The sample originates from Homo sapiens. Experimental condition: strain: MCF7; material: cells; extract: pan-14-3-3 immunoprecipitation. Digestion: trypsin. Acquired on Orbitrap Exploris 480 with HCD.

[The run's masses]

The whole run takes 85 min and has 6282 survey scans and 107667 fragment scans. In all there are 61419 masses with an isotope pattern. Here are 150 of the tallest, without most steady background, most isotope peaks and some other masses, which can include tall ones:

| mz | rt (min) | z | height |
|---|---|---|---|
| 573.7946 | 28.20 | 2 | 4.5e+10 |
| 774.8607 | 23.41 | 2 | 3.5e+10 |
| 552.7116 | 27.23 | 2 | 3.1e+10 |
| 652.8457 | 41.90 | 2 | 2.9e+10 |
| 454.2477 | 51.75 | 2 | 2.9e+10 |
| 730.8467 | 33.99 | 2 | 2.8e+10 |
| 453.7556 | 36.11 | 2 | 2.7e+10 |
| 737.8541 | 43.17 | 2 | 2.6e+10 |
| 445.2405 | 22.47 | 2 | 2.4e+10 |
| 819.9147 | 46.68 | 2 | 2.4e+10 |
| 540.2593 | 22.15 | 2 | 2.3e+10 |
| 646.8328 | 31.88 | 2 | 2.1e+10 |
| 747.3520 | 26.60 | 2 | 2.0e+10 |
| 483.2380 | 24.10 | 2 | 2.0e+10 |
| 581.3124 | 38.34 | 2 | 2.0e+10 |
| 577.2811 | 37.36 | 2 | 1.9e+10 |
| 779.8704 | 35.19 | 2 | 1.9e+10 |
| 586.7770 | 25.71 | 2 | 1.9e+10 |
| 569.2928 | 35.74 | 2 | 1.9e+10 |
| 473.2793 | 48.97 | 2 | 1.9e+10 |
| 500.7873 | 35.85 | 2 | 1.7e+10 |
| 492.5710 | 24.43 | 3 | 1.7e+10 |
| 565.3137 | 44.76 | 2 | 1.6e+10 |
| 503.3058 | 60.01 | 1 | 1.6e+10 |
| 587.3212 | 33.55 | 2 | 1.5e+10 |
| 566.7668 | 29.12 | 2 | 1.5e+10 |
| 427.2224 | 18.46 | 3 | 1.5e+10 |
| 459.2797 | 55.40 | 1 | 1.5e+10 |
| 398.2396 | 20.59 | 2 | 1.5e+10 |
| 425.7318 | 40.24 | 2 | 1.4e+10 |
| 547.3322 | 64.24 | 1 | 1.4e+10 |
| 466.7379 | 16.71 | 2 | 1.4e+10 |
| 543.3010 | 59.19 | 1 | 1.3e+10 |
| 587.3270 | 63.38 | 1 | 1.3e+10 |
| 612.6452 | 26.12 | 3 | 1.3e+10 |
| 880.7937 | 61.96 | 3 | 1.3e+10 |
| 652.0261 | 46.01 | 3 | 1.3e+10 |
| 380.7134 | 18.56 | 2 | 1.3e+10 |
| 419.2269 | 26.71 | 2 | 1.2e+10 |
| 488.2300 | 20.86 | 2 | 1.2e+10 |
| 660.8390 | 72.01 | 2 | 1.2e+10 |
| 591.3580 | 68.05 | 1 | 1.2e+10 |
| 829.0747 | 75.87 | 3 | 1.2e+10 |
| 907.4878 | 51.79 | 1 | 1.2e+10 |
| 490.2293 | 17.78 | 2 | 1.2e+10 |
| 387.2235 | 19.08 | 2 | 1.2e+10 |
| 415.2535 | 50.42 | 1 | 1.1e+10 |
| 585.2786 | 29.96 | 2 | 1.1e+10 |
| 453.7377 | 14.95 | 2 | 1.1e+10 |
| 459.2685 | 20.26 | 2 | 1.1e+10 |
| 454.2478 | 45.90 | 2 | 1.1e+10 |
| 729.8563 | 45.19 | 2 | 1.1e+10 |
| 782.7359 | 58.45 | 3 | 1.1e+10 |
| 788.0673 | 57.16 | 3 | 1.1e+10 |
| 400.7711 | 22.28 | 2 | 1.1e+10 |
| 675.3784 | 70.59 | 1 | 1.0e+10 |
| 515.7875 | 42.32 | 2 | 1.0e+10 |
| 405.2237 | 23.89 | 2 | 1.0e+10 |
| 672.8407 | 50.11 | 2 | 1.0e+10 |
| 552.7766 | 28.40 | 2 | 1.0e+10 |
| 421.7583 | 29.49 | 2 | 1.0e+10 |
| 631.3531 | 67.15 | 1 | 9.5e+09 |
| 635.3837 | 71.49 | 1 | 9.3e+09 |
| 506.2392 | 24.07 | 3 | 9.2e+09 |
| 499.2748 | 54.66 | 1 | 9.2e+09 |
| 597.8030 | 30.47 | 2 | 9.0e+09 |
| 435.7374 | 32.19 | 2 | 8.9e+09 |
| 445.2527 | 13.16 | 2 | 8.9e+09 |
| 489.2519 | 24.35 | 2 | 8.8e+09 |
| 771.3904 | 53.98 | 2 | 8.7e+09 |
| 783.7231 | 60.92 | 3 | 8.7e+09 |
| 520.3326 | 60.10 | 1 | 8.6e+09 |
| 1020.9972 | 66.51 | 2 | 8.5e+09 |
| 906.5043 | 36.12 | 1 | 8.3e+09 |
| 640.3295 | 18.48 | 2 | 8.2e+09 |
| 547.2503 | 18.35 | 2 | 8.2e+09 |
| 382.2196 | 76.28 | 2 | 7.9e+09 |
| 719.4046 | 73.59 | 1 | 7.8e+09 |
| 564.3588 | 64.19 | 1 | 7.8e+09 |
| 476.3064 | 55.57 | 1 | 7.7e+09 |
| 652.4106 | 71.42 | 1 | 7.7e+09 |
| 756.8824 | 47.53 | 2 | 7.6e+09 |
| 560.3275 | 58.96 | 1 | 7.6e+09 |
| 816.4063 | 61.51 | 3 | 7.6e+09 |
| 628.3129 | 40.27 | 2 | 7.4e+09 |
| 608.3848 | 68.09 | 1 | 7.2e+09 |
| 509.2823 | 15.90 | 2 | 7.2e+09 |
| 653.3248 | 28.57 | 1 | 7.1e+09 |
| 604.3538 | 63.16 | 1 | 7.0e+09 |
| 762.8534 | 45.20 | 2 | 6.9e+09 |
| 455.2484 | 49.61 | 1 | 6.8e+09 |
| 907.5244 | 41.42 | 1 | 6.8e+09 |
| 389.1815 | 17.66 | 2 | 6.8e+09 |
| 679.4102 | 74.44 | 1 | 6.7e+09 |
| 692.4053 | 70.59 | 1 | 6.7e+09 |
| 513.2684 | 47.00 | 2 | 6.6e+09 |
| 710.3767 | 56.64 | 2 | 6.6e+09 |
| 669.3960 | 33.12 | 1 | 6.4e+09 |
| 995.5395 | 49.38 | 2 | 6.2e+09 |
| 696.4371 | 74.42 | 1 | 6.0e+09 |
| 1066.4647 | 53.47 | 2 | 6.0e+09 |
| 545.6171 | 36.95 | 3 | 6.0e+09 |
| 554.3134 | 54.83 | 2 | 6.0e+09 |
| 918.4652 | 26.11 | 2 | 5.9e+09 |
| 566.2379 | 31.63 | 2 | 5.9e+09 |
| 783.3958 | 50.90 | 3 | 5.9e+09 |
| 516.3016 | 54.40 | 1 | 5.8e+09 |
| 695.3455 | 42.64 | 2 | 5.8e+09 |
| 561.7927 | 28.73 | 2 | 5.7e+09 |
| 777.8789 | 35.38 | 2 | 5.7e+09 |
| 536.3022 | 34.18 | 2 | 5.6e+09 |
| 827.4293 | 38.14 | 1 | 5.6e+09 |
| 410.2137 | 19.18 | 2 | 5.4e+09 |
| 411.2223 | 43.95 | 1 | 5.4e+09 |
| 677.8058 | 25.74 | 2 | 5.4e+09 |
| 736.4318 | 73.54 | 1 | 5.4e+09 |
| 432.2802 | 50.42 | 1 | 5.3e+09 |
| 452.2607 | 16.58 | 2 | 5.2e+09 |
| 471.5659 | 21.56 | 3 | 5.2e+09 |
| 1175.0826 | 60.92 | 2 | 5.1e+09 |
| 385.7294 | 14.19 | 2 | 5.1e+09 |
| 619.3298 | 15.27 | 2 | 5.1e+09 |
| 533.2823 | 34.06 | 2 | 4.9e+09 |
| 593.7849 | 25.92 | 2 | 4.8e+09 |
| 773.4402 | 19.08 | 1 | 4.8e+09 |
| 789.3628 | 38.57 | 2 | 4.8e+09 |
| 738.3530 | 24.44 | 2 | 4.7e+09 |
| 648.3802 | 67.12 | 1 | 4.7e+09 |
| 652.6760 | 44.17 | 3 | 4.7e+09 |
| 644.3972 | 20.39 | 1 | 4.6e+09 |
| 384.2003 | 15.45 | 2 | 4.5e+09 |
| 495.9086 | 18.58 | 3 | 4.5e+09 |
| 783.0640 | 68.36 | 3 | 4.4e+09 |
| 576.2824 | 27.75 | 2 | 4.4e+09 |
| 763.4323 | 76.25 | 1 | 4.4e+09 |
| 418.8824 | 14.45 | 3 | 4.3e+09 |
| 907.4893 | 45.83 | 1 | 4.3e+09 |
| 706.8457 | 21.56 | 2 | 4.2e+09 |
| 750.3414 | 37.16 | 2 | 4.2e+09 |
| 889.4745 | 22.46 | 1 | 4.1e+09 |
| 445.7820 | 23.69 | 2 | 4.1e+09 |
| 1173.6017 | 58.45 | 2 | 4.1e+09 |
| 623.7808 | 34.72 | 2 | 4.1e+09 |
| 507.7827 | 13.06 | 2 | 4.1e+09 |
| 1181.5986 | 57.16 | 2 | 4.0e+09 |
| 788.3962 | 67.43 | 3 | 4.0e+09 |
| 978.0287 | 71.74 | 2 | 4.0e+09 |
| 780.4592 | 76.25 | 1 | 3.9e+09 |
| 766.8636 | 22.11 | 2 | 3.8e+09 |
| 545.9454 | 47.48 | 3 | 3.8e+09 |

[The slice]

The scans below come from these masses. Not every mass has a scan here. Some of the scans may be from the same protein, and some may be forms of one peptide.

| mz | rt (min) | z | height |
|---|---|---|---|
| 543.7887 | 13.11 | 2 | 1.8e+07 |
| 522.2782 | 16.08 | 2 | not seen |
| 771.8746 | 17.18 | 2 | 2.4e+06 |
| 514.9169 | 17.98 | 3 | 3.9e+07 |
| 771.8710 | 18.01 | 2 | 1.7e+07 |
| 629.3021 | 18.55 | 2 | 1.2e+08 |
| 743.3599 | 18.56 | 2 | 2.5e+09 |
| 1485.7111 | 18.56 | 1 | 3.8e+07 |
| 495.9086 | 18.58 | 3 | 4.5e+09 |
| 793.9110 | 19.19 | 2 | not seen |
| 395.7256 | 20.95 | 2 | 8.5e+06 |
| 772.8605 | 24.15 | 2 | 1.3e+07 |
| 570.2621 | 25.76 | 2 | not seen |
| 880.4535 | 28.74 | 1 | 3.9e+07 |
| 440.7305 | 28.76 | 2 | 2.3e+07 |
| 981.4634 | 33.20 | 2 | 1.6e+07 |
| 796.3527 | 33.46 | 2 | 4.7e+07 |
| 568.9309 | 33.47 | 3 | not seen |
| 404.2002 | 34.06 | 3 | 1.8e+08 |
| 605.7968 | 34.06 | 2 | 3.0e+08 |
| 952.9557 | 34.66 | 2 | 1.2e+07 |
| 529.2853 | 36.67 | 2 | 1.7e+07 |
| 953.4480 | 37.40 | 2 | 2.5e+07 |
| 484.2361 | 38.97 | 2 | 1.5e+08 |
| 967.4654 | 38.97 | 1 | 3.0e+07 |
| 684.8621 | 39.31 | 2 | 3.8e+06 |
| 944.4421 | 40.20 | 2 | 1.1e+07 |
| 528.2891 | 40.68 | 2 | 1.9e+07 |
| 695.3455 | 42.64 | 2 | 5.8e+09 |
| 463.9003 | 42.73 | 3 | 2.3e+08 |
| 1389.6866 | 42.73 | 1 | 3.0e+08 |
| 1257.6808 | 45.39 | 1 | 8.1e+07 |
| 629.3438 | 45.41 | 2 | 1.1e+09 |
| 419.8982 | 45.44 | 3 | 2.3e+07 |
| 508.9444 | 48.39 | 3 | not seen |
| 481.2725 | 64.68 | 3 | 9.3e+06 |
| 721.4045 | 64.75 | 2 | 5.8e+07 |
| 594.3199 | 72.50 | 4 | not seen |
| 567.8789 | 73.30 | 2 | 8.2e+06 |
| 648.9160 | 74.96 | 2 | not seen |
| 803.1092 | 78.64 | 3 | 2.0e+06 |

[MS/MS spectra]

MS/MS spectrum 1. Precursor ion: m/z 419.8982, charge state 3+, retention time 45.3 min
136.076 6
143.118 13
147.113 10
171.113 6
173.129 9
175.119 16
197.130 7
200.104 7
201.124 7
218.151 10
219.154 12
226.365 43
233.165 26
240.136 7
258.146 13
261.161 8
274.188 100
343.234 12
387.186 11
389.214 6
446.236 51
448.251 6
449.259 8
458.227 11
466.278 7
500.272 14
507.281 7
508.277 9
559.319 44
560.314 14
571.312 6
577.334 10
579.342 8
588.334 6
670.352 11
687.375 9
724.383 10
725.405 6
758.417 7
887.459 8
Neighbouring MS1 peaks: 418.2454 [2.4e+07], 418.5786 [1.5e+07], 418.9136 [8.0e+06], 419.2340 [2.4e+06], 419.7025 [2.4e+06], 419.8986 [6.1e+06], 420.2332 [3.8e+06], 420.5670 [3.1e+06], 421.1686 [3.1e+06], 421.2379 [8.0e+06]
Interpretation: ISGIEAQLGDVR (near certain, 99%)
Protein: Keratin, type I cytoskeletal 19 (KRT19, P08727) (or a close relative)
Interpreted peaks: {"internal GI-CO": 143.118, "internal GI": 171.113, "a2": 173.129, "y1": 175.119, "internal AQ": 200.104, "b2": 201.124, "b3-H2O": 240.136, "b3": 258.146, "y2": 274.188, "internal SGIE": 387.186, "y3": 389.214, "y4": 446.236, "b5": 500.272, "y5": 559.319, "b6": 571.312, "y6-NH3": 670.352, "y6": 687.375, "y7": 758.417, "y8": 887.459}

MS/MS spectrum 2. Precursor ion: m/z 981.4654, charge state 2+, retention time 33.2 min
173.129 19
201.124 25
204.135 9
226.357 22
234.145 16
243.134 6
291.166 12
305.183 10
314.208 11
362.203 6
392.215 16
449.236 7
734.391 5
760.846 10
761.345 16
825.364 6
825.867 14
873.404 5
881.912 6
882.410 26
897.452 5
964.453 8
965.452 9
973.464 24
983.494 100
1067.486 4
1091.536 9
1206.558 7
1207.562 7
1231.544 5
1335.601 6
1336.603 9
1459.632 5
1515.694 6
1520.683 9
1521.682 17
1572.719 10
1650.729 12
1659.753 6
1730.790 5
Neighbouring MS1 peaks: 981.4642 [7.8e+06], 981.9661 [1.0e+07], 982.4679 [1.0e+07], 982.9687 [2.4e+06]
Interpretation: SLLEGQEDH(cam)YNNLSASK (long shot, 10%); alternatively SLLEGQEDHYNNLSASK(cam) (long shot, 10%); alternatively SLLEGQE(cam)DHYNNLSASK (long shot, 5%); alternatively SLLE(cam)GQEDHYNNLSASK (long shot, 5%)
Positional isomers that this scan does not fully resolve.
Protein: Keratin, type I cytoskeletal 19 (KRT19, P08727) (or a close relative), if the peptide is right
Interpreted peaks, taking the likeliest candidate: {"a2": 173.129, "b2": 201.124, "y2": 234.145, "y3": 305.183, "b3": 314.208, "y4": 392.215}

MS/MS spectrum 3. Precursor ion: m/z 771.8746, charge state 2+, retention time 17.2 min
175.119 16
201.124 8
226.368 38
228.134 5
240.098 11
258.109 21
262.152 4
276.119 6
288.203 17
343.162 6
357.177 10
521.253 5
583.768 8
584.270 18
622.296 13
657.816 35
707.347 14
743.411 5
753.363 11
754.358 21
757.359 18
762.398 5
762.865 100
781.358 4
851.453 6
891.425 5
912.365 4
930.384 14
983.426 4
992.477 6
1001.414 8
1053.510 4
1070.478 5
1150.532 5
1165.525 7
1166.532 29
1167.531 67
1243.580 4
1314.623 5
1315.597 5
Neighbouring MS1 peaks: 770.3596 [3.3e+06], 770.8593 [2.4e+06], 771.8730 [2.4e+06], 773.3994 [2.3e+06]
Interpretation: EVAGH(cam)TEQLQMSR (very likely, 90%)
Protein: Keratin, type I cytoskeletal 19 (KRT19, P08727) (or a close relative)
Interpreted peaks: {"y1": 175.119, "a2": 201.124, "internal VAG": 228.134, "internal EQ-H2O": 240.098, "internal EQ": 258.109, "y2": 262.152, "b4": 357.177, "y4": 521.253, "y10 2+": 622.296, "y11 2+": 657.816, "y12 2+": 707.347, "y6": 762.398, "parent-H2O 2+": 762.865, "b7": 781.358, "y7": 891.425, "y8": 992.477, "b10": 1150.532, "y10": 1243.580, "y11": 1314.623}

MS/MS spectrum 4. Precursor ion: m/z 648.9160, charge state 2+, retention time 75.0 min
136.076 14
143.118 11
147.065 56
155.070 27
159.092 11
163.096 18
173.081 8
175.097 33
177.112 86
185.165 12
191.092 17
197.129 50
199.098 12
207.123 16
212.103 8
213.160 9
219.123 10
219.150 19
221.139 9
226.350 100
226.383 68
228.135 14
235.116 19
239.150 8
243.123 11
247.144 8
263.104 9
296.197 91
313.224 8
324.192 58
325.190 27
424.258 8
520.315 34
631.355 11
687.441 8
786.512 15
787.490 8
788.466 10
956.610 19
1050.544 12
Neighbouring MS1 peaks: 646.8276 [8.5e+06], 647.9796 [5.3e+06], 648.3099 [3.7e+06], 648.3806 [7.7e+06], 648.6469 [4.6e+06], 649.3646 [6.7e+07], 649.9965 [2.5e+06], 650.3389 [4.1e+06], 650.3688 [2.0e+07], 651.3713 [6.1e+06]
Interpretation: GLGLGIVAGSLLVK (likely, 70%)
Protein: Mannose-P-dolichol utilization defect 1 protein (MPDU1, O75352), if the peptide is right
Interpreted peaks: {"a2": 143.118, "b3": 228.135, "y7": 687.441, "y8": 786.512, "y10": 956.610}

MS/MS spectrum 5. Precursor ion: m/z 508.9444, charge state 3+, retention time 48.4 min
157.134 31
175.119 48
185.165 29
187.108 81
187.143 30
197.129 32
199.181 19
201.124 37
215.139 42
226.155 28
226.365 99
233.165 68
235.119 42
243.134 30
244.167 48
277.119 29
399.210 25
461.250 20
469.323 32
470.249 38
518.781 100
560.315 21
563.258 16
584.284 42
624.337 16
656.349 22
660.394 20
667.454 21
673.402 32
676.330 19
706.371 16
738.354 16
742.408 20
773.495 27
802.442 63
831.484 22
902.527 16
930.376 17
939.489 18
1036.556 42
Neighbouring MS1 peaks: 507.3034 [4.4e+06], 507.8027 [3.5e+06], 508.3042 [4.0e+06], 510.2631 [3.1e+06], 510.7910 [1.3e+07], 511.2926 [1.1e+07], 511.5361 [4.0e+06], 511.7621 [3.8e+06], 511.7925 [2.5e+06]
Interpretation: LFEVPHELVAQSR (near certain, 99%)
Protein: StAR-related lipid transfer protein 13 (STARD13, Q9Y3M8)
Interpreted peaks: {"y1": 175.119, "a2": 233.165, "y4": 461.250, "y8 2+": 470.249, "y9 2+": 518.781, "y5": 560.315, "y6": 673.402, "y12 2+": 706.371, "y7": 802.442, "y9": 1036.556}

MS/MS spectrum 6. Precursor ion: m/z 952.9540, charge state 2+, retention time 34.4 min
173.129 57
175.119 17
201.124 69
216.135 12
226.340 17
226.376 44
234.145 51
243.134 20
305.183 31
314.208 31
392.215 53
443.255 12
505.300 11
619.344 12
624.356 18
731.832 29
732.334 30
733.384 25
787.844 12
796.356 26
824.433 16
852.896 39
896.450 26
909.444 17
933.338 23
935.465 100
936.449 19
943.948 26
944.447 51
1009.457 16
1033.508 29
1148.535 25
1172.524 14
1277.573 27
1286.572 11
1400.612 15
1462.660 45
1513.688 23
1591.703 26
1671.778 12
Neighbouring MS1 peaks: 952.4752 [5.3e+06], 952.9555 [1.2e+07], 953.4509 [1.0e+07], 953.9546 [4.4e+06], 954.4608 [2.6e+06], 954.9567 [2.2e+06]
Interpretation: SLLEGQEDHYNNLSASK (near certain, 99%)
Protein: Keratin, type I cytoskeletal 19 (KRT19, P08727) (or a close relative)
Interpreted peaks: {"a2": 173.129, "b2": 201.124, "y2-H2O": 216.135, "y2": 234.145, "internal LE": 243.134, "y3": 305.183, "b3": 314.208, "y4": 392.215, "b4": 443.255, "y5": 505.300, "y6": 619.344, "y13 2+": 731.832, "y13 2+ 13C": 732.334, "y7": 733.384, "y14-NH3 2+": 787.844, "y14 2+": 796.356, "y15 2+": 852.896, "y8": 896.450, "y16 2+": 909.444, "parent-H2O 2+": 943.948, "parent-NH3 2+": 944.447, "b9": 1009.457, "y9": 1033.508, "y10": 1148.535, "b10": 1172.524, "y11": 1277.573, "b11": 1286.572, "b12": 1400.612, "y13": 1462.660, "b13": 1513.688, "y14": 1591.703, "b15": 1671.778}

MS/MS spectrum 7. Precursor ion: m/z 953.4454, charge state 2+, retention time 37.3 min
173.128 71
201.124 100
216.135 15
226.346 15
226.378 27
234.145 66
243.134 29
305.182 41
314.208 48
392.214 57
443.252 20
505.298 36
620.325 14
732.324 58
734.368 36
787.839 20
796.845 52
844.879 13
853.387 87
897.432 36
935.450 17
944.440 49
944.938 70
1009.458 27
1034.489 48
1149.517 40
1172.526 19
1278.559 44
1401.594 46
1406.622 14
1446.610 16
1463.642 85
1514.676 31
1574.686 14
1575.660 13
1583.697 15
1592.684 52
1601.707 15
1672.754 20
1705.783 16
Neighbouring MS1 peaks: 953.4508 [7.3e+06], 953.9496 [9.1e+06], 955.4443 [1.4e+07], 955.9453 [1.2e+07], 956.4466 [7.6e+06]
Against scan 6, this peptide measures about 0.98 Da heavier. Shared peaks include scan 6's b3, b4, b9, b10, y2, y3, y4 and y5. Moved by the same mass: scan 6's b12 to 1401.594, b13 to 1514.676, b15 to 1672.754, y6 to 620.325, y7 to 734.368.
Interpretation: SLLEGQEDHYNN(deam)LSASK (near certain, 99%)
Protein: Keratin, type I cytoskeletal 19 (KRT19, P08727) (or a close relative)
Interpreted peaks: {"a2": 173.128, "b2": 201.124, "y2-H2O": 216.135, "y2": 234.145, "internal LE": 243.134, "y3": 305.182, "b3": 314.208, "y4": 392.214, "b4": 443.252, "y5": 505.298, "y6": 620.325, "y13 2+": 732.324, "y7": 734.368, "y14-H2O 2+": 787.839, "y14 2+": 796.845, "y15-NH3 2+": 844.879, "y15 2+": 853.387, "y8": 897.432, "parent-H2O 2+": 944.440, "parent-NH3 2+": 944.938, "b9": 1009.458, "y9": 1034.489, "y10": 1149.517, "b10": 1172.526, "y11": 1278.559, "b12": 1401.594, "y12": 1406.622, "y13-NH3": 1446.610, "y13": 1463.642, "b13": 1514.676, "y14-H2O": 1574.686, "y14-NH3": 1575.660, "b14-H2O": 1583.697, "y14": 1592.684, "b14": 1601.707, "b15": 1672.754}

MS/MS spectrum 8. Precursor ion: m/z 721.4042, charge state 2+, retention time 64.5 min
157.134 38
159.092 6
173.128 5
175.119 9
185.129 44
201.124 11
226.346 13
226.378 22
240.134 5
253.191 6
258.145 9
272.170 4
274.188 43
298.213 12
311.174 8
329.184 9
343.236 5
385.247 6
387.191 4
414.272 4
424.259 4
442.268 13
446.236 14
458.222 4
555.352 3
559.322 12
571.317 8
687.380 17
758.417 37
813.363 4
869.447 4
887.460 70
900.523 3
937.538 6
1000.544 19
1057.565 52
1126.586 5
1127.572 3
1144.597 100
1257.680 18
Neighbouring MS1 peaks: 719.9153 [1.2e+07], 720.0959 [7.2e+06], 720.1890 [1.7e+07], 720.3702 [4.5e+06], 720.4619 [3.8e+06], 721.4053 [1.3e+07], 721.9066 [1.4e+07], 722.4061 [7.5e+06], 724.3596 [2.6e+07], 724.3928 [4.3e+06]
Against scan 1, the neutral mass is about 184.12 Da heavier. Recurring here: that scan's y1, y2, y4, y5, y6, y7 and y8. Shifted by that mass: that scan's b2 to 385.247 (b4 here), b3 to 442.268 (b5 here).
Interpretation: ALISGIEAQLGDVR (near certain, 99%)
Protein: Keratin, type I cytoskeletal 19 (KRT19, P08727) (or a close relative)
Interpreted peaks: {"a2": 157.134, "internal IS-CO": 173.128, "y1": 175.119, "b2": 185.129, "internal IS": 201.124, "internal ISG-H2O": 240.134, "internal ISG": 258.145, "y2": 274.188, "b3": 298.213, "b4": 385.247, "internal SGIE": 387.191, "a5": 414.272, "b5-H2O": 424.259, "b5": 442.268, "y4": 446.236, "b6": 555.352, "y5": 559.322, "y6": 687.380, "y7": 758.417, "y8-H2O": 869.447, "y8": 887.460, "y9": 1000.544, "y10": 1057.565, "y11-H2O": 1126.586, "y11-NH3": 1127.572, "y11": 1144.597, "y12": 1257.680}

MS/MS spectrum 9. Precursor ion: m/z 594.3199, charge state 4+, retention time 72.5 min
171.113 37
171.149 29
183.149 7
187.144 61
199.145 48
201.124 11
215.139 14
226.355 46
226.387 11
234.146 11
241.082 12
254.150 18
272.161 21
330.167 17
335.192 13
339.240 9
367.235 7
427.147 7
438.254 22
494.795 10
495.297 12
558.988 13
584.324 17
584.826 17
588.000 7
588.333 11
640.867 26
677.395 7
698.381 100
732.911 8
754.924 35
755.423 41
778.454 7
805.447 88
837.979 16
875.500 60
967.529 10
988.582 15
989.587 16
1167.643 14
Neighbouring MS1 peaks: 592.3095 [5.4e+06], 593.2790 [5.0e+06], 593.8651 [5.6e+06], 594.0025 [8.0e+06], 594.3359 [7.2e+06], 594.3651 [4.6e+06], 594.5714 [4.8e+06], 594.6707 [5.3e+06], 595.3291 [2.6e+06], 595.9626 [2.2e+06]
Interpretation: EEEGALAPLLSHGQVHFLWIK (toss-up, 60%)
Protein: AP-1 complex subunit mu-2 (AP1M2, Q9Y6Q5), if the peptide is right
Interpreted peaks: {"b2-H2O": 241.082, "b4-H2O": 427.147, "y14 3+": 558.988, "y12 2+": 732.911, "y14 2+": 837.979}

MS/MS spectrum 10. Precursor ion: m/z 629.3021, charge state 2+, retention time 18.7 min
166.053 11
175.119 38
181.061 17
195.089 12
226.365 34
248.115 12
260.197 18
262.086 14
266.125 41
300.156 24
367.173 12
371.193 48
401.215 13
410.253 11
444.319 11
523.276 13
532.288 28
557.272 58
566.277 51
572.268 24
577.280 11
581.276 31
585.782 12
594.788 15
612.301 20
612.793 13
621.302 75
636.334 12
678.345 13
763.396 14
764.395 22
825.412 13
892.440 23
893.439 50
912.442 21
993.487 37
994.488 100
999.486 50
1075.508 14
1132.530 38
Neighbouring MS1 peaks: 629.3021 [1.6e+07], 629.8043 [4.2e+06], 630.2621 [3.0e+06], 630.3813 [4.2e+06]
Interpretation: AGHTEQLQMSR (toss-up, 55%)
Protein: Keratin, type I cytoskeletal 19 (KRT19, P08727) (or a close relative), if the peptide is right
Interpreted peaks: {"y1": 175.119, "b3-H2O": 248.115, "b3": 266.125, "b4": 367.173}

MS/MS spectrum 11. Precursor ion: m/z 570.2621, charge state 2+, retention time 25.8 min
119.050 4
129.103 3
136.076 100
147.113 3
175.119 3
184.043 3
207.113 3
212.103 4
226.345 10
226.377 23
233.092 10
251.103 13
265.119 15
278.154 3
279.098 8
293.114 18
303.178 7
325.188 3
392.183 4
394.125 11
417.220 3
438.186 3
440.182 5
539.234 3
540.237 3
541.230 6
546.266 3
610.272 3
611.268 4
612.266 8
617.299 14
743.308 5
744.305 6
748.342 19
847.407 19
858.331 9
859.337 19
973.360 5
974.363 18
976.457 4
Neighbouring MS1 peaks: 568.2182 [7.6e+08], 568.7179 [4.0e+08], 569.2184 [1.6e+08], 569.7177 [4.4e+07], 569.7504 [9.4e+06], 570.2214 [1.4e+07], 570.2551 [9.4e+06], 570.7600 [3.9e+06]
Interpretation: YEVMAEQNR (near certain, 99%)
Protein: Keratin, type I cytoskeletal 19 (KRT19, P08727) (or a close relative)
Interpreted peaks: {"Imm-Y": 136.076, "y1": 175.119, "a2": 265.119, "b2": 293.114, "b3": 392.183, "y3": 417.220, "y4": 546.266, "y5": 617.299, "y6": 748.342, "y7": 847.407, "y8": 976.457}

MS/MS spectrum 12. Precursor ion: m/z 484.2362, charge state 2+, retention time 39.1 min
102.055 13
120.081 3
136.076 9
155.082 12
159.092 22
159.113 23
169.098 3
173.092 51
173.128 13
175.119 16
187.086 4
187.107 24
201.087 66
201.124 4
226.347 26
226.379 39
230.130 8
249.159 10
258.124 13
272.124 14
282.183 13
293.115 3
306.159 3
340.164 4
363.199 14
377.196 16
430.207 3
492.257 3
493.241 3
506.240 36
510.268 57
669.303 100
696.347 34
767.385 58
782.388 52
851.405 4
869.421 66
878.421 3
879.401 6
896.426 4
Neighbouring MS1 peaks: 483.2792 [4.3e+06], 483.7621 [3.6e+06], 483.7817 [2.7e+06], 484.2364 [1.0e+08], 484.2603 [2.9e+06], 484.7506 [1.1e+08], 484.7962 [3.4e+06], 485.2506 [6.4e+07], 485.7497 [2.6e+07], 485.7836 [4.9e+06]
Interpretation: AEAWFTSR (near certain, 99%)
Protein: Keratin, type I cytoskeletal 19 (KRT19, P08727) (or a close relative)
Interpreted peaks: {"Imm-E": 102.055, "Imm-F": 120.081, "Imm-W": 159.092, "a2": 173.092, "y1": 175.119, "b2": 201.087, "internal AW-CO": 230.130, "internal AW": 258.124, "b3": 272.124, "y5-NH3 2+": 340.164, "y3": 363.199, "y4-H2O": 492.257, "y4-NH3": 493.241, "internal AWFT": 506.240, "y4": 510.268, "y5": 696.347, "y6": 767.385, "y7-H2O": 878.421, "y7-NH3": 879.401, "y7": 896.426}

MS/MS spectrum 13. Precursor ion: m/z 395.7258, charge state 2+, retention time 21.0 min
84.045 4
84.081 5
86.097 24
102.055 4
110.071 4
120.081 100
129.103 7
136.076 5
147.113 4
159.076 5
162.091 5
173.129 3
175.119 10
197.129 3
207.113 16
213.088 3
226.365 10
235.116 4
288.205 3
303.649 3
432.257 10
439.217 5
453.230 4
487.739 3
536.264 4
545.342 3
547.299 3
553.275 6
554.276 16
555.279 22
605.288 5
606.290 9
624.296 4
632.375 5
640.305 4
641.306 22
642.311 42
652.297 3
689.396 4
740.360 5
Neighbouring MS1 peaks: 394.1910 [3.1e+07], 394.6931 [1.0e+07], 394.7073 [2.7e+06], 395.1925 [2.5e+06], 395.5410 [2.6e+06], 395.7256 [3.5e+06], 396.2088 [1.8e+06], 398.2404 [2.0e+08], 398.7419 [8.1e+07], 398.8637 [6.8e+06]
Interpretation: TGSISLGR (near certain, 99%)
Protein: StAR-related lipid transfer protein 13 (STARD13, Q9Y3M8)
Interpreted peaks: {"Imm-L/I": 86.097, "b2": 159.076, "y1": 175.119, "y4": 432.257, "y5": 545.342, "y6": 632.375, "y7": 689.396}

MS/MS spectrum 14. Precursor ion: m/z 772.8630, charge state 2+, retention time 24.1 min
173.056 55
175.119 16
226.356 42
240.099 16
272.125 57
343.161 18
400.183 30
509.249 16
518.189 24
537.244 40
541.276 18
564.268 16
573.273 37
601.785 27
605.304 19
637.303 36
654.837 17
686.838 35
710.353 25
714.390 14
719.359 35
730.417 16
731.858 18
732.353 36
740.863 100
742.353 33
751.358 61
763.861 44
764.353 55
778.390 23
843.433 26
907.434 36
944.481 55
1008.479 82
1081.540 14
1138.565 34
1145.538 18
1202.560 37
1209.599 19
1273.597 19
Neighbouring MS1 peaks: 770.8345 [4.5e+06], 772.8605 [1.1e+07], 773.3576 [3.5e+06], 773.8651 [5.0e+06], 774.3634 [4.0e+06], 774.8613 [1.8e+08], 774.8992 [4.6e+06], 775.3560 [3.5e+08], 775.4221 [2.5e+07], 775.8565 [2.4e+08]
Interpretation: (carb)-EVAGHTEQLQM(ox)SR (very likely, 90%)
Protein: Keratin, type I cytoskeletal 19 (KRT19, P08727) (or a close relative)
Interpreted peaks: {"b1": 173.056, "y1": 175.119, "b2": 272.125, "b3": 343.161, "b4": 400.183, "a5": 509.249, "b5": 537.244, "y9-CH4SO 2+": 541.276, "y9-H2O 2+": 564.268, "y9 2+": 573.273, "y10 2+": 601.785, "y11-CH4SO 2+": 605.304, "y11 2+": 637.303, "y12-CH4SO 2+": 654.837, "y12 2+": 686.838, "y6-CH4SO": 714.390, "parent-CH4SO 2+": 740.863, "parent-H2O 2+": 763.861, "parent-NH3 2+": 764.353, "y6": 778.390, "y7-CH4SO": 843.433, "y7": 907.434, "y8-CH4SO": 944.481, "b9": 1008.479, "y9-CH4SO": 1081.540, "y10-CH4SO": 1138.565, "y9": 1145.538, "y10": 1202.560, "y11-CH4SO": 1209.599, "y11": 1273.597}

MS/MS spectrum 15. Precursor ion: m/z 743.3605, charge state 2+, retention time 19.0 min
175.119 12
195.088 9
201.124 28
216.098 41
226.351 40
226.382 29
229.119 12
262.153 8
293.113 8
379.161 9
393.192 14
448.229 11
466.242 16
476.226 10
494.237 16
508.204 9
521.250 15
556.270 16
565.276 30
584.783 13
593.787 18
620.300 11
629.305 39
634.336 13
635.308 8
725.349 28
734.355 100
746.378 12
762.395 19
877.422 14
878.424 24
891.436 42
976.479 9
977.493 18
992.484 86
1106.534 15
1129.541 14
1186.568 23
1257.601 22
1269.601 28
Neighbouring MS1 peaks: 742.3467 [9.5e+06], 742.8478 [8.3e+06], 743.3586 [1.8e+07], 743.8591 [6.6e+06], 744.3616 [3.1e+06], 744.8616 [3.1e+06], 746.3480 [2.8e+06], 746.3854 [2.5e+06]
Compared with scan 3, this peptide measures about 57.03 Da lighter. Recurring here: scan 3's y1, y2, y4, y6, y7 and y8. Shifted by that mass, divided by the ion's charge: that scan's y10 to 1186.568, y10 2+ to 593.787, y11 to 1257.601, y11 2+ to 629.305.
Interpretation: EVAGHTEQLQMSR (near certain, 99%)
Protein: Keratin, type I cytoskeletal 19 (KRT19, P08727) (or a close relative)
Interpreted peaks: {"y1": 175.119, "internal GH": 195.088, "a2": 201.124, "b2": 229.119, "y2": 262.153, "y3": 393.192, "a5": 466.242, "b5-H2O": 476.226, "b5": 494.237, "y4": 521.250, "y9-H2O 2+": 556.270, "y9 2+": 565.276, "y10-H2O 2+": 584.783, "y10 2+": 593.787, "y11-H2O 2+": 620.300, "y11 2+": 629.305, "y5": 634.336, "parent-H2O 2+": 734.355, "y6": 762.395, "y7": 891.436, "y8": 992.484, "y9": 1129.541, "y10": 1186.568, "y11": 1257.601}

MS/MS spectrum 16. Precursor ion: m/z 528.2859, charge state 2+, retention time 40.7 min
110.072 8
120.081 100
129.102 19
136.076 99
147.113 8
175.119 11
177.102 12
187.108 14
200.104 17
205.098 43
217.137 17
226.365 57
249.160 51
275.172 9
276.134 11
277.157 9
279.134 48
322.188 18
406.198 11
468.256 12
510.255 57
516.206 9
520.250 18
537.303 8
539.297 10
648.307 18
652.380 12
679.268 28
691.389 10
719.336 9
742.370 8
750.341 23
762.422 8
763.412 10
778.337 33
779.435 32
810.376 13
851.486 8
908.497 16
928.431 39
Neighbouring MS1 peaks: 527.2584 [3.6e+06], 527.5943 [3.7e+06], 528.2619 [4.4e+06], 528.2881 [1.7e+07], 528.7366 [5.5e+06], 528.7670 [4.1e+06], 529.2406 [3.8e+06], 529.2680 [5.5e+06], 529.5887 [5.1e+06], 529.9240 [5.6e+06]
Interpretation: FGAQLAHIQA (near certain, 99%)
Protein: Keratin, type I cytoskeletal 19 (KRT19, P08727) (or a close relative)
Interpreted peaks: {"Imm-H": 110.072, "Imm-F": 120.081, "a2": 177.102, "y2-H2O": 200.104, "b2": 205.098, "b3": 276.134, "internal LAH": 322.188, "y4": 468.256, "y5": 539.297, "y6": 652.380, "y7-NH3": 763.412, "y8": 851.486, "y9": 908.497}

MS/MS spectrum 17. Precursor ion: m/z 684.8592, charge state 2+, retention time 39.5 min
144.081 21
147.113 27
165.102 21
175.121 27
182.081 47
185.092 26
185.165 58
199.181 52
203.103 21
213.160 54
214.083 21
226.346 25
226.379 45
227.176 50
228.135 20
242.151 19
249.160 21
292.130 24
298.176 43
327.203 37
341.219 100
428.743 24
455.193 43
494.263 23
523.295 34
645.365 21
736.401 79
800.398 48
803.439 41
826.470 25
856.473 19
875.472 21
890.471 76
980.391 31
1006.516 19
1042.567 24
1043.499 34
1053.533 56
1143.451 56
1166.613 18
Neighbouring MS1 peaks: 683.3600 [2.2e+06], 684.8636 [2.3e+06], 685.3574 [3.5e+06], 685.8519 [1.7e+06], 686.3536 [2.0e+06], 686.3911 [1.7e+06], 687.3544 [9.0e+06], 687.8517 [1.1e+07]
Interpretation: TTLYSGTGLSVNR (near certain, 99%)
Protein: Phosphatase and actin regulator 2 (PHACTR2, O75167)
Interpreted peaks: {"y1": 175.121, "b2-H2O": 185.092, "b2": 203.103, "b3-H2O": 298.176, "y6": 645.365, "y8": 803.439, "y9": 890.471, "y10": 1053.533, "y11": 1166.613}

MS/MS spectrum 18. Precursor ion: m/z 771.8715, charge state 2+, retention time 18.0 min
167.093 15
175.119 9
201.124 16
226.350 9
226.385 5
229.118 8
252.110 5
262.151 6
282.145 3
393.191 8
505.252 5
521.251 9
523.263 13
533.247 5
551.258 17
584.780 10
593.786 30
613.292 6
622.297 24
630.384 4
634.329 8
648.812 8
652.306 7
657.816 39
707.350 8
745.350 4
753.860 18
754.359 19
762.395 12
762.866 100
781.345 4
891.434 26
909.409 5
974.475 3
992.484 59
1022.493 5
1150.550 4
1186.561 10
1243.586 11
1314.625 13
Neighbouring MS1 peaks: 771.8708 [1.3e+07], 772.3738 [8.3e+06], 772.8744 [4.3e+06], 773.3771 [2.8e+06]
Same precursor as scan 3. Recurring here: that scan's y6, y7, y8, y10, y10 2+, y11, y11 2+ and y12 2+.
Interpretation: EVAGH(cam)TEQLQMSR (very likely, 90%)
Protein: Keratin, type I cytoskeletal 19 (KRT19, P08727) (or a close relative)
Interpreted peaks: {"y1": 175.119, "a2": 201.124, "b2": 229.118, "internal GH(cam)": 252.110, "y2": 262.151, "b3-H2O": 282.145, "y3": 393.191, "y4": 521.251, "a5": 523.263, "b5-H2O": 533.247, "b5": 551.258, "y9-H2O 2+": 584.780, "y9 2+": 593.786, "y10-H2O 2+": 613.292, "y10 2+": 622.297, "y5": 634.329, "y11-H2O 2+": 648.812, "b6": 652.306, "y11 2+": 657.816, "y12 2+": 707.350, "y6": 762.395, "parent-H2O 2+": 762.866, "b7": 781.345, "y7": 891.434, "b8": 909.409, "y8-H2O": 974.475, "y8": 992.484, "b9": 1022.493, "b10": 1150.550, "y9": 1186.561, "y10": 1243.586, "y11": 1314.625}

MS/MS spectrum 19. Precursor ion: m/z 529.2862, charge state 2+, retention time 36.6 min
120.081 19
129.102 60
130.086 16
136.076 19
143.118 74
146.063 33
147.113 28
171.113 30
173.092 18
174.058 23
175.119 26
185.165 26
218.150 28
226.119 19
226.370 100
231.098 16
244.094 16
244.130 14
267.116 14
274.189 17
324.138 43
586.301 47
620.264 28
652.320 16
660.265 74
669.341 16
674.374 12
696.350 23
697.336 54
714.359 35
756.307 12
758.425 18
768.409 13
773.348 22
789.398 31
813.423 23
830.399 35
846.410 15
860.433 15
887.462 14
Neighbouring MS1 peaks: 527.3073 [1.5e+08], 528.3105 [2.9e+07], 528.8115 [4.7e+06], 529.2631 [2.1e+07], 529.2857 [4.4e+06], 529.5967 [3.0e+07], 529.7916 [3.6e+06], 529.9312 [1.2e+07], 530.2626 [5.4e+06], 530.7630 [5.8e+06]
Interpretation: GIEAQLGDVR (toss-up, 50%)
Protein: Keratin, type I cytoskeletal 19 (KRT19, P08727) (or a close relative), if the peptide is right
Interpreted peaks: {"a2": 143.118, "b2": 171.113, "y1": 175.119, "y2": 274.189, "y7": 758.425, "y8": 887.462}

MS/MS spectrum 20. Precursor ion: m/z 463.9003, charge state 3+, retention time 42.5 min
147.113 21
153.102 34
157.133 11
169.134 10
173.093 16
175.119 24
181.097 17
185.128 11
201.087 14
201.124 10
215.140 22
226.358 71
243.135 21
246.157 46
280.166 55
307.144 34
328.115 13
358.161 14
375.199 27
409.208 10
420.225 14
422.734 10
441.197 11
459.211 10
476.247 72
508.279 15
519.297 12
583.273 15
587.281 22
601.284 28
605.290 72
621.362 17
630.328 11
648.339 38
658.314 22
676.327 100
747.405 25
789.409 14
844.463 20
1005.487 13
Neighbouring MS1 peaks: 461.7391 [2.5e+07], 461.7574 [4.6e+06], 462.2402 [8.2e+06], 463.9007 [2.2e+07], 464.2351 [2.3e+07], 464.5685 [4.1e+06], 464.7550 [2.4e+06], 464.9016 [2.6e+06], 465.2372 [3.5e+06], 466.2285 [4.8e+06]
Interpretation: AALEDTLAETEAR (near certain, 99%)
Protein: Keratin, type I cytoskeletal 19 (KRT19, P08727) (or a close relative)
Interpreted peaks: {"internal AL-CO": 157.133, "internal AE-CO": 173.093, "y1": 175.119, "internal AL": 185.128, "internal AE": 201.087, "internal TL": 215.140, "internal LE": 243.135, "y2": 246.157, "internal LED": 358.161, "y3": 375.199, "internal LEDT": 459.211, "y4": 476.247, "b6-H2O": 583.273, "y5-H2O": 587.281, "b6": 601.284, "y5": 605.290, "y6-H2O": 658.314, "y6": 676.327, "y7": 789.409, "y9": 1005.487}

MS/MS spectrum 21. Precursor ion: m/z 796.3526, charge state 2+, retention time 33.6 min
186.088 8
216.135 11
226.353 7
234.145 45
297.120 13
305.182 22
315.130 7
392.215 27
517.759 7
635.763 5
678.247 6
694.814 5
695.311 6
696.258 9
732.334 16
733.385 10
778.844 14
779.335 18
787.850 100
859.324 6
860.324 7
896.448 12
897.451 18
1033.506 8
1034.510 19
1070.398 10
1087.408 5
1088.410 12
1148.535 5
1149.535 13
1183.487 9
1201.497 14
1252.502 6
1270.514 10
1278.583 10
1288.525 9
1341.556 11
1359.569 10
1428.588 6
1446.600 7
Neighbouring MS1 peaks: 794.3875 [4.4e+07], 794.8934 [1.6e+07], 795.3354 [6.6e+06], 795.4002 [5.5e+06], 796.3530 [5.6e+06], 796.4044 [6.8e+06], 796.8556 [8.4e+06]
Against scan 6, the neutral mass is about 313.20 Da lighter. Recurring here: scan 6's y2, y3, y4, y7, y8, y9 and y10. Shifted by that mass: that scan's b9 to 696.258 (b6 here), b10 to 859.324 (b7 here), b12 to 1087.408 (b9 here).
Interpretation: EGQEDHYNNLSASK (near certain, 99%)
Protein: Keratin, type I cytoskeletal 19 (KRT19, P08727) (or a close relative)
Interpreted peaks: {"internal GQ": 186.088, "y2-H2O": 216.135, "y2": 234.145, "b3-H2O": 297.120, "y3": 305.182, "b3": 315.130, "y4": 392.215, "b6-H2O": 678.247, "y12-NH3 2+": 694.814, "y12-NH3 2+ 13C": 695.311, "b6": 696.258, "y7": 733.385, "b7": 859.324, "y8": 896.448, "y9": 1033.506, "b9": 1087.408, "y10": 1148.535}

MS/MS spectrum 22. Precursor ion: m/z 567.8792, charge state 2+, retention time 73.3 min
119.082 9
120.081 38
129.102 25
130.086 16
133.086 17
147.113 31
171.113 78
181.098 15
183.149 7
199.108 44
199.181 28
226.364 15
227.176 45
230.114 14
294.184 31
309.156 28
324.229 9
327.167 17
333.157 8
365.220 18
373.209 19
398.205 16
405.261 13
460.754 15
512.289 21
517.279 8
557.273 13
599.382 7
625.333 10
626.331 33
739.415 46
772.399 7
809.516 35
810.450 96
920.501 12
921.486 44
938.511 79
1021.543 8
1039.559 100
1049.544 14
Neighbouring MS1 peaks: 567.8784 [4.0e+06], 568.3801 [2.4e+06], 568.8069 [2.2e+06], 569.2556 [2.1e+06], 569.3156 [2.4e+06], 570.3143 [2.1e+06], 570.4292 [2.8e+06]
Interpretation: LLVPILLPEK (near certain, 99%)
Protein: Mannose-P-dolichol utilization defect 1 protein (MPDU1, O75352)
Interpreted peaks: {"y1-H2O": 129.102, "y1-NH3": 130.086, "y1": 147.113, "a2": 199.181, "b2": 227.176, "y3": 373.209, "y7 2+": 405.261, "y5": 599.382, "y7": 809.516}

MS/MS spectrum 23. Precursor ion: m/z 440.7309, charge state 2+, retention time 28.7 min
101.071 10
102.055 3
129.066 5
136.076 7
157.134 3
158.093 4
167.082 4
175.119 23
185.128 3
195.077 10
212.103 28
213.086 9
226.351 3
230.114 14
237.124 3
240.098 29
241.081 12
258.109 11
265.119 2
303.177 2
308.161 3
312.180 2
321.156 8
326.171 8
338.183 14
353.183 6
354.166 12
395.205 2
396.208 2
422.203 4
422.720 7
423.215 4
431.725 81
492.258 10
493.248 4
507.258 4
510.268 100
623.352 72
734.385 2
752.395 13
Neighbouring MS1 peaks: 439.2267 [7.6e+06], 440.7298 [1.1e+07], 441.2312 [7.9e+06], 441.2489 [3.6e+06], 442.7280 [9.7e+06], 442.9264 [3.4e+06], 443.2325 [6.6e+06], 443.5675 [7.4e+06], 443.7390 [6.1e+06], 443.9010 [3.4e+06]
Interpretation: QEIATYR (near certain, 99%)
Protein: Keratin, type I cytoskeletal 19 (KRT19, P08727) (or a close relative)
Interpreted peaks: {"a1": 101.071, "Imm-E": 102.055, "Imm-Y": 136.076, "internal IA-CO": 157.134, "y1-NH3": 158.093, "y1": 175.119, "internal IA": 185.128, "a2": 230.114, "internal TY-CO": 237.124, "b2-H2O": 240.098, "b2-NH3": 241.081, "b2": 258.109, "internal TY": 265.119, "y5-H2O 2+": 303.177, "y5 2+": 312.180, "y2-NH3": 321.156, "y2": 338.183, "b3-H2O": 353.183, "b3-NH3": 354.166, "y3-NH3": 422.203, "parent-H2O 2+": 431.725, "y4-H2O": 492.258, "y4": 510.268, "y5": 623.352, "y6-H2O": 734.385, "y6": 752.395}

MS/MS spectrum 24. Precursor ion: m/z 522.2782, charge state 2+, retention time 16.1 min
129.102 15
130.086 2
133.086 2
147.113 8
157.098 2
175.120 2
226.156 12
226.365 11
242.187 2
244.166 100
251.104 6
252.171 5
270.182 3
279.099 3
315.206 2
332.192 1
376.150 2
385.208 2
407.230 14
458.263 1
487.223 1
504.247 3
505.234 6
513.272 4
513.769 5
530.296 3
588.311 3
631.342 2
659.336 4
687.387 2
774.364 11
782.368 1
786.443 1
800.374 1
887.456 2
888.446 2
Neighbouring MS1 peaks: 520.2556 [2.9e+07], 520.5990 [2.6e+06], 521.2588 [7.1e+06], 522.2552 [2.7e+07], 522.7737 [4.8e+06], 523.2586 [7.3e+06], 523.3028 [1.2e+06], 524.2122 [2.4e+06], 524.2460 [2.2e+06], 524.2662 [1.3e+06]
Interpretation: QEVVSTAGPR (very likely, 85%)
Protein: Inactive rhomboid protein 1 (RHBDF1, Q96CC6)
Interpreted peaks: {"y1": 175.120, "y8-NH3 2+": 385.208, "parent-H2O 2+": 513.272, "parent-NH3 2+": 513.769, "y6": 588.311, "y7": 687.387, "y8": 786.443}

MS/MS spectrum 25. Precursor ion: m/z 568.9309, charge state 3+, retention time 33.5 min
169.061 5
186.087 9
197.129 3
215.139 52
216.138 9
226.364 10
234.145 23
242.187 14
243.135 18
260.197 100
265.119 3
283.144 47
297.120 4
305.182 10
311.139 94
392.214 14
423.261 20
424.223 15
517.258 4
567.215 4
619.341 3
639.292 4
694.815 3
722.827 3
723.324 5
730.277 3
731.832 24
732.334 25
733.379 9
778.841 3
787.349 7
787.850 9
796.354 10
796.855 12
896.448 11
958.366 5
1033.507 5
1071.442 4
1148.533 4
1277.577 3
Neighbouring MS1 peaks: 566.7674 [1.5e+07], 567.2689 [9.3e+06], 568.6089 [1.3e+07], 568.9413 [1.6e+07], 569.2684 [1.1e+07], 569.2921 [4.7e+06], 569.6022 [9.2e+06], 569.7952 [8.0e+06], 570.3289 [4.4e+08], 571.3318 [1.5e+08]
Relative to scan 21, the neutral mass is about 113.08 Da heavier. Recurring here: scan 21's y2, y3, y4, y7, y8, y9 and y10.
Interpretation: LEGQEDHYNNLSASK (near certain, 99%)
Protein: Keratin, type I cytoskeletal 19 (KRT19, P08727) (or a close relative)
Interpreted peaks: {"a2": 215.139, "y2": 234.145, "b2": 243.135, "y3": 305.182, "y4": 392.214, "y9 2+": 517.258, "y6": 619.341, "y11 2+": 639.292, "y12-NH3 2+": 694.815, "y13-H2O 2+": 722.827, "y13-NH3 2+": 723.324, "y13 2+": 731.832, "y13 2+ 13C": 732.334, "y7": 733.379, "y14-H2O 2+": 787.349, "y14-H2O 2+ 13C": 787.850, "y14 2+": 796.354, "y14 2+ 13C": 796.855, "y8": 896.448, "y9": 1033.507, "y10": 1148.533, "y11": 1277.577}

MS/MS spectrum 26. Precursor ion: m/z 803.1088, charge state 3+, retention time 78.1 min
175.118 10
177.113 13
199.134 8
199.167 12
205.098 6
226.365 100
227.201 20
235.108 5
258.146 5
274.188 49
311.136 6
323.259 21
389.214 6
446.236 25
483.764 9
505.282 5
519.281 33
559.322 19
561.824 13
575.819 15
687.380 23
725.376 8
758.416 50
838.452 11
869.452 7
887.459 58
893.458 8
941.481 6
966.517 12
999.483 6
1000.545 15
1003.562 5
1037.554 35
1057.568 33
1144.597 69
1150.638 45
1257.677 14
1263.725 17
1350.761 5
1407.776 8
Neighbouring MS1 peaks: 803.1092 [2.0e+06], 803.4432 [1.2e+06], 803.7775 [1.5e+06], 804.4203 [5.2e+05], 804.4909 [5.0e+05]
Relative to scan 8, this peptide measures about 965.51 Da heavier. Shared peaks include that scan's y5, y6, y7, y8, y9, y10, y11 and y12. Moved by the same mass: scan 8's b2 to 1150.638 (b11 here), b3 to 1263.725 (b12 here), b4 to 1350.761 (b13 here), b5 to 1407.776 (b14 here).
Interpretation: FGAQLAHIQALISGIEAQLGDVR (near certain, 99%)
Protein: Keratin, type I cytoskeletal 19 (KRT19, P08727) (or a close relative)
Interpreted peaks: {"y1": 175.118, "b2": 205.098, "internal ISG": 258.146, "y2": 274.188, "y3": 389.214, "y4": 446.236, "b9 2+": 483.764, "b10 2+": 519.281, "y5": 559.322, "b11 2+": 575.819, "y6": 687.380, "b7": 725.376, "y7": 758.416, "b8": 838.452, "y8-H2O": 869.452, "y8": 887.459, "b9": 966.517, "y9": 1000.545, "b10": 1037.554, "y10": 1057.568, "y11": 1144.597, "b11": 1150.638, "y12": 1257.677, "b12": 1263.725, "b13": 1350.761, "b14": 1407.776}

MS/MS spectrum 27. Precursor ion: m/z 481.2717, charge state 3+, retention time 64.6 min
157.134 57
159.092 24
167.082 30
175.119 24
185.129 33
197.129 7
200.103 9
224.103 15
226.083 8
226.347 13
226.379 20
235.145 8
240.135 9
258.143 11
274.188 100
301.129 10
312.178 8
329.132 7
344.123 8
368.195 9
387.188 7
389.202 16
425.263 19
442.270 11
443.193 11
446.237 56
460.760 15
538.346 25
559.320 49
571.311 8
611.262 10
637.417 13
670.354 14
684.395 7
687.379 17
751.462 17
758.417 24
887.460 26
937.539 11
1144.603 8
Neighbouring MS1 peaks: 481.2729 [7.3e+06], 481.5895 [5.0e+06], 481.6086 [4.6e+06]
The same neutral mass as scan 8, at another charge and at about the same time. The peaks in common include scan 8's y1, y2, y4, y5, y6, y7, y8 and y11.
Interpretation: ALISGIEAQLGDVR (near certain, 99%)
Protein: Keratin, type I cytoskeletal 19 (KRT19, P08727) (or a close relative)
Interpreted peaks: {"a2": 157.134, "y1": 175.119, "b2": 185.129, "internal AQ": 200.103, "y2": 274.188, "internal SGIE": 387.188, "b5": 442.270, "y4": 446.237, "y5": 559.320, "y6-NH3": 670.354, "b7": 684.395, "y6": 687.379, "y7": 758.417, "y8": 887.460, "y11": 1144.603}

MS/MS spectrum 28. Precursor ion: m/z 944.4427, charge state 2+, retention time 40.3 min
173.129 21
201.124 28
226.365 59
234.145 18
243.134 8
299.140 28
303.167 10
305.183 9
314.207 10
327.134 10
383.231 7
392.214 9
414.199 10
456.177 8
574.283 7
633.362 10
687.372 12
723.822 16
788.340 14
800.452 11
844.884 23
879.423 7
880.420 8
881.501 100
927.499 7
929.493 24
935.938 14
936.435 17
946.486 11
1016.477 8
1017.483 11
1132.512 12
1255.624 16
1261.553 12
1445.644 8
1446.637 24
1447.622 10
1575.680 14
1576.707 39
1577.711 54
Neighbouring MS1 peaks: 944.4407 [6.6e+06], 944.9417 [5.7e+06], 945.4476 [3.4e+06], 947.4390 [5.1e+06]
Interpretation: SLLEGQEDHYNN(-nh3)LSASK (long shot, 35%); alternatively SLLEGQEDHYN(-nh3)NLSASK (long shot, 35%)
Positional isomers that this scan does not fully resolve.
Protein: Keratin, type I cytoskeletal 19 (KRT19, P08727) (or a close relative), if the peptide is right
Interpreted peaks, taking the likeliest candidate: {"a2": 173.129, "b2": 201.124, "y2": 234.145, "y3": 305.183, "b3": 314.207, "y4": 392.214, "y8": 879.423, "y8 13C": 880.420, "parent-NH3 2+": 935.938, "parent-NH3 2+ 13C": 936.435, "y9": 1016.477, "y13": 1445.644}

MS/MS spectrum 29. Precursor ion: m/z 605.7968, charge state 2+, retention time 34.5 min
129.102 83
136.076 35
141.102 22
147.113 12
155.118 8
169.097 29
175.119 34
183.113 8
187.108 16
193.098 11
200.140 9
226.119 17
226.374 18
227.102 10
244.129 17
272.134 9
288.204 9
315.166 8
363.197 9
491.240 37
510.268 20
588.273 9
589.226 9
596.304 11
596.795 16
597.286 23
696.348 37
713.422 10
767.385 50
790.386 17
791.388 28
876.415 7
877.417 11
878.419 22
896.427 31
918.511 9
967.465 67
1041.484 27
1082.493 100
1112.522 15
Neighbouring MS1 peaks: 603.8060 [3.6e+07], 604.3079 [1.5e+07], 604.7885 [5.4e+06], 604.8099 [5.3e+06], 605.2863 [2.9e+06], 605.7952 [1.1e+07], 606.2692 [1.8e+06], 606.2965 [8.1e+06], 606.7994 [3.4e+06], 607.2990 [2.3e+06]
Relative to scan 12, the neutral mass is about 243.12 Da heavier. Recurring here: scan 12's y1, y3, y4, y5, y6 and y7.
Interpretation: KDAEAWFTSR (near certain, 99%)
Protein: Keratin, type I cytoskeletal 19 (KRT19, P08727) (or a close relative)
Interpreted peaks: {"y1": 175.119, "b2-H2O": 226.119, "b2-NH3": 227.102, "b2": 244.129, "b3": 315.166, "y3": 363.197, "y4": 510.268, "parent-H2O 2+": 596.795, "parent-NH3 2+": 597.286, "y5": 696.348, "y6": 767.385, "y7-H2O": 878.419, "y7": 896.427, "y8": 967.465, "y9": 1082.493}

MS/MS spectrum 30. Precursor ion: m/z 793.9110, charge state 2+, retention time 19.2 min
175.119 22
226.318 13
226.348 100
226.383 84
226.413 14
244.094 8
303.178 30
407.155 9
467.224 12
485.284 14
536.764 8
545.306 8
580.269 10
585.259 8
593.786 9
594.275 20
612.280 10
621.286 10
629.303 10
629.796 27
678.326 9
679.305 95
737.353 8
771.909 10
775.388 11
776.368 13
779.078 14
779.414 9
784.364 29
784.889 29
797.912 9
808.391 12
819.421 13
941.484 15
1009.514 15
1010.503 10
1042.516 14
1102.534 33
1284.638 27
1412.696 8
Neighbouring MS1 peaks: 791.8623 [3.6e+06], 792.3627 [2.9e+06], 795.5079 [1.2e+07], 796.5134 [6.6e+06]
Interpretation: LSQRPTTEELEQR (very likely, 90%)
Protein: Phosphatase and actin regulator 2 (PHACTR2, O75167)
Interpreted peaks: {"y1": 175.119, "y2": 303.178, "b4": 485.284, "y4": 545.306, "b9": 1042.516, "y9": 1102.534, "b11": 1284.638, "b12": 1412.696}

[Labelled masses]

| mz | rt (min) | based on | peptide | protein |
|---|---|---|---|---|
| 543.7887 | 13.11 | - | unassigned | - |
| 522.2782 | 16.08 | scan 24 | QEVVSTAGPR | RHBDF1 |
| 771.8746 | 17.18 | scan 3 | EVAGH(cam)TEQLQMSR | KRT19 (or a close relative) |
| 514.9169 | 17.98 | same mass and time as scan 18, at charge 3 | EVAGH(cam)TEQLQMSR | KRT19 (or a close relative) |
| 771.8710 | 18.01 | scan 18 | EVAGH(cam)TEQLQMSR | KRT19 (or a close relative) |
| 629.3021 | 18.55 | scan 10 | AGHTEQLQMSR (uncertain) | KRT19 (or a close relative), if the peptide is right |
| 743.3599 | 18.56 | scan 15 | EVAGHTEQLQMSR | KRT19 (or a close relative) |
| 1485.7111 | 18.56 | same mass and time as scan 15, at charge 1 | EVAGHTEQLQMSR | KRT19 (or a close relative) |
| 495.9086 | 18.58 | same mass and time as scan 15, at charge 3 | EVAGHTEQLQMSR | KRT19 (or a close relative) |
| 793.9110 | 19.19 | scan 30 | LSQRPTTEELEQR | PHACTR2 |
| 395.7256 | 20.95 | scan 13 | TGSISLGR | STARD13 |
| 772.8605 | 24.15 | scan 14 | (carb)-EVAGHTEQLQM(ox)SR | KRT19 (or a close relative) |
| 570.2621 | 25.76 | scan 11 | YEVMAEQNR | KRT19 (or a close relative) |
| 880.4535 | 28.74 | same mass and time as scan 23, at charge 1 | QEIATYR | KRT19 (or a close relative) |
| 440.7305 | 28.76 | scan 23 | QEIATYR | KRT19 (or a close relative) |
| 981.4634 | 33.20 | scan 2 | SLLEGQEDH(cam)YNNLSASK (only a guess) | KRT19 (or a close relative), if the peptide is right |
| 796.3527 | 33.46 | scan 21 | EGQEDHYNNLSASK | KRT19 (or a close relative) |
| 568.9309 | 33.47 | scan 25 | LEGQEDHYNNLSASK | KRT19 (or a close relative) |
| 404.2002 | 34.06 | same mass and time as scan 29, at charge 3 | KDAEAWFTSR | KRT19 (or a close relative) |
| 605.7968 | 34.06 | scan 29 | KDAEAWFTSR | KRT19 (or a close relative) |
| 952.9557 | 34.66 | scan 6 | SLLEGQEDHYNNLSASK | KRT19 (or a close relative) |
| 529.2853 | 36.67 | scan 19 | GIEAQLGDVR (only a guess) | KRT19 (or a close relative), if the peptide is right |
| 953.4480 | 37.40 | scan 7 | SLLEGQEDHYNN(deam)LSASK | KRT19 (or a close relative) |
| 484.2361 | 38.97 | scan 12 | AEAWFTSR | KRT19 (or a close relative) |
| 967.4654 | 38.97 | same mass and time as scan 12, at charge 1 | AEAWFTSR | KRT19 (or a close relative) |
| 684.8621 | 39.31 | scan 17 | TTLYSGTGLSVNR | PHACTR2 |
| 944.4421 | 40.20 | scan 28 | SLLEGQEDHYNN(-nh3)LSASK (only a guess) | KRT19 (or a close relative), if the peptide is right |
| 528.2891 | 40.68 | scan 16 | FGAQLAHIQA | KRT19 (or a close relative) |
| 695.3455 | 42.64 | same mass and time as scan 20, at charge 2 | AALEDTLAETEAR | KRT19 (or a close relative) |
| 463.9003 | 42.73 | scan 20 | AALEDTLAETEAR | KRT19 (or a close relative) |
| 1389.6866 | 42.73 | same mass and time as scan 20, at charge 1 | AALEDTLAETEAR | KRT19 (or a close relative) |
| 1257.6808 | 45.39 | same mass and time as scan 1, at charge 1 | ISGIEAQLGDVR | KRT19 (or a close relative) |
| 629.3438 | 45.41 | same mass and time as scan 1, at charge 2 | ISGIEAQLGDVR | KRT19 (or a close relative) |
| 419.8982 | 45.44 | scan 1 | ISGIEAQLGDVR | KRT19 (or a close relative) |
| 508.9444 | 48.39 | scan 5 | LFEVPHELVAQSR | STARD13 |
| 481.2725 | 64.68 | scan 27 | ALISGIEAQLGDVR | KRT19 (or a close relative) |
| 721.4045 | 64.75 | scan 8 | ALISGIEAQLGDVR | KRT19 (or a close relative) |
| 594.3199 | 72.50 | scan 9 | EEEGALAPLLSHGQVHFLWIK (uncertain) | AP1M2, if the peptide is right |
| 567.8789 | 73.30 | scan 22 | LLVPILLPEK | MPDU1 |
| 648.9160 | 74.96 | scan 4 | GLGLGIVAGSLLVK (uncertain) | MPDU1, if the peptide is right |
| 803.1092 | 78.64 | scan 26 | FGAQLAHIQALISGIEAQLGDVR | KRT19 (or a close relative) |

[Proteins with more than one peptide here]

- Scans 1, 3, 6, 7, 8, 11, 12, 14, 15, 16, 18, 20, 21, 23, 25, 26, 27 and 29: 13 peptides of Keratin, type I cytoskeletal 19 (KRT19, P08727). These scans cover residues 256-274, 281-293, 318-353 and 375-398 of its 400 residues. 1 of the peptides could also come from a close relative. Scans 2, 10, 19 and 28 may belong here too.
- Scans 5 and 13: 2 peptides of StAR-related lipid transfer protein 13 (STARD13, Q9Y3M8). These scans cover residues 428-435 and 867-879 of its 1113 residues.
- Scans 17 and 30: 2 peptides of Phosphatase and actin regulator 2 (PHACTR2, O75167). These scans cover residues 383-395 and 521-533 of its 634 residues.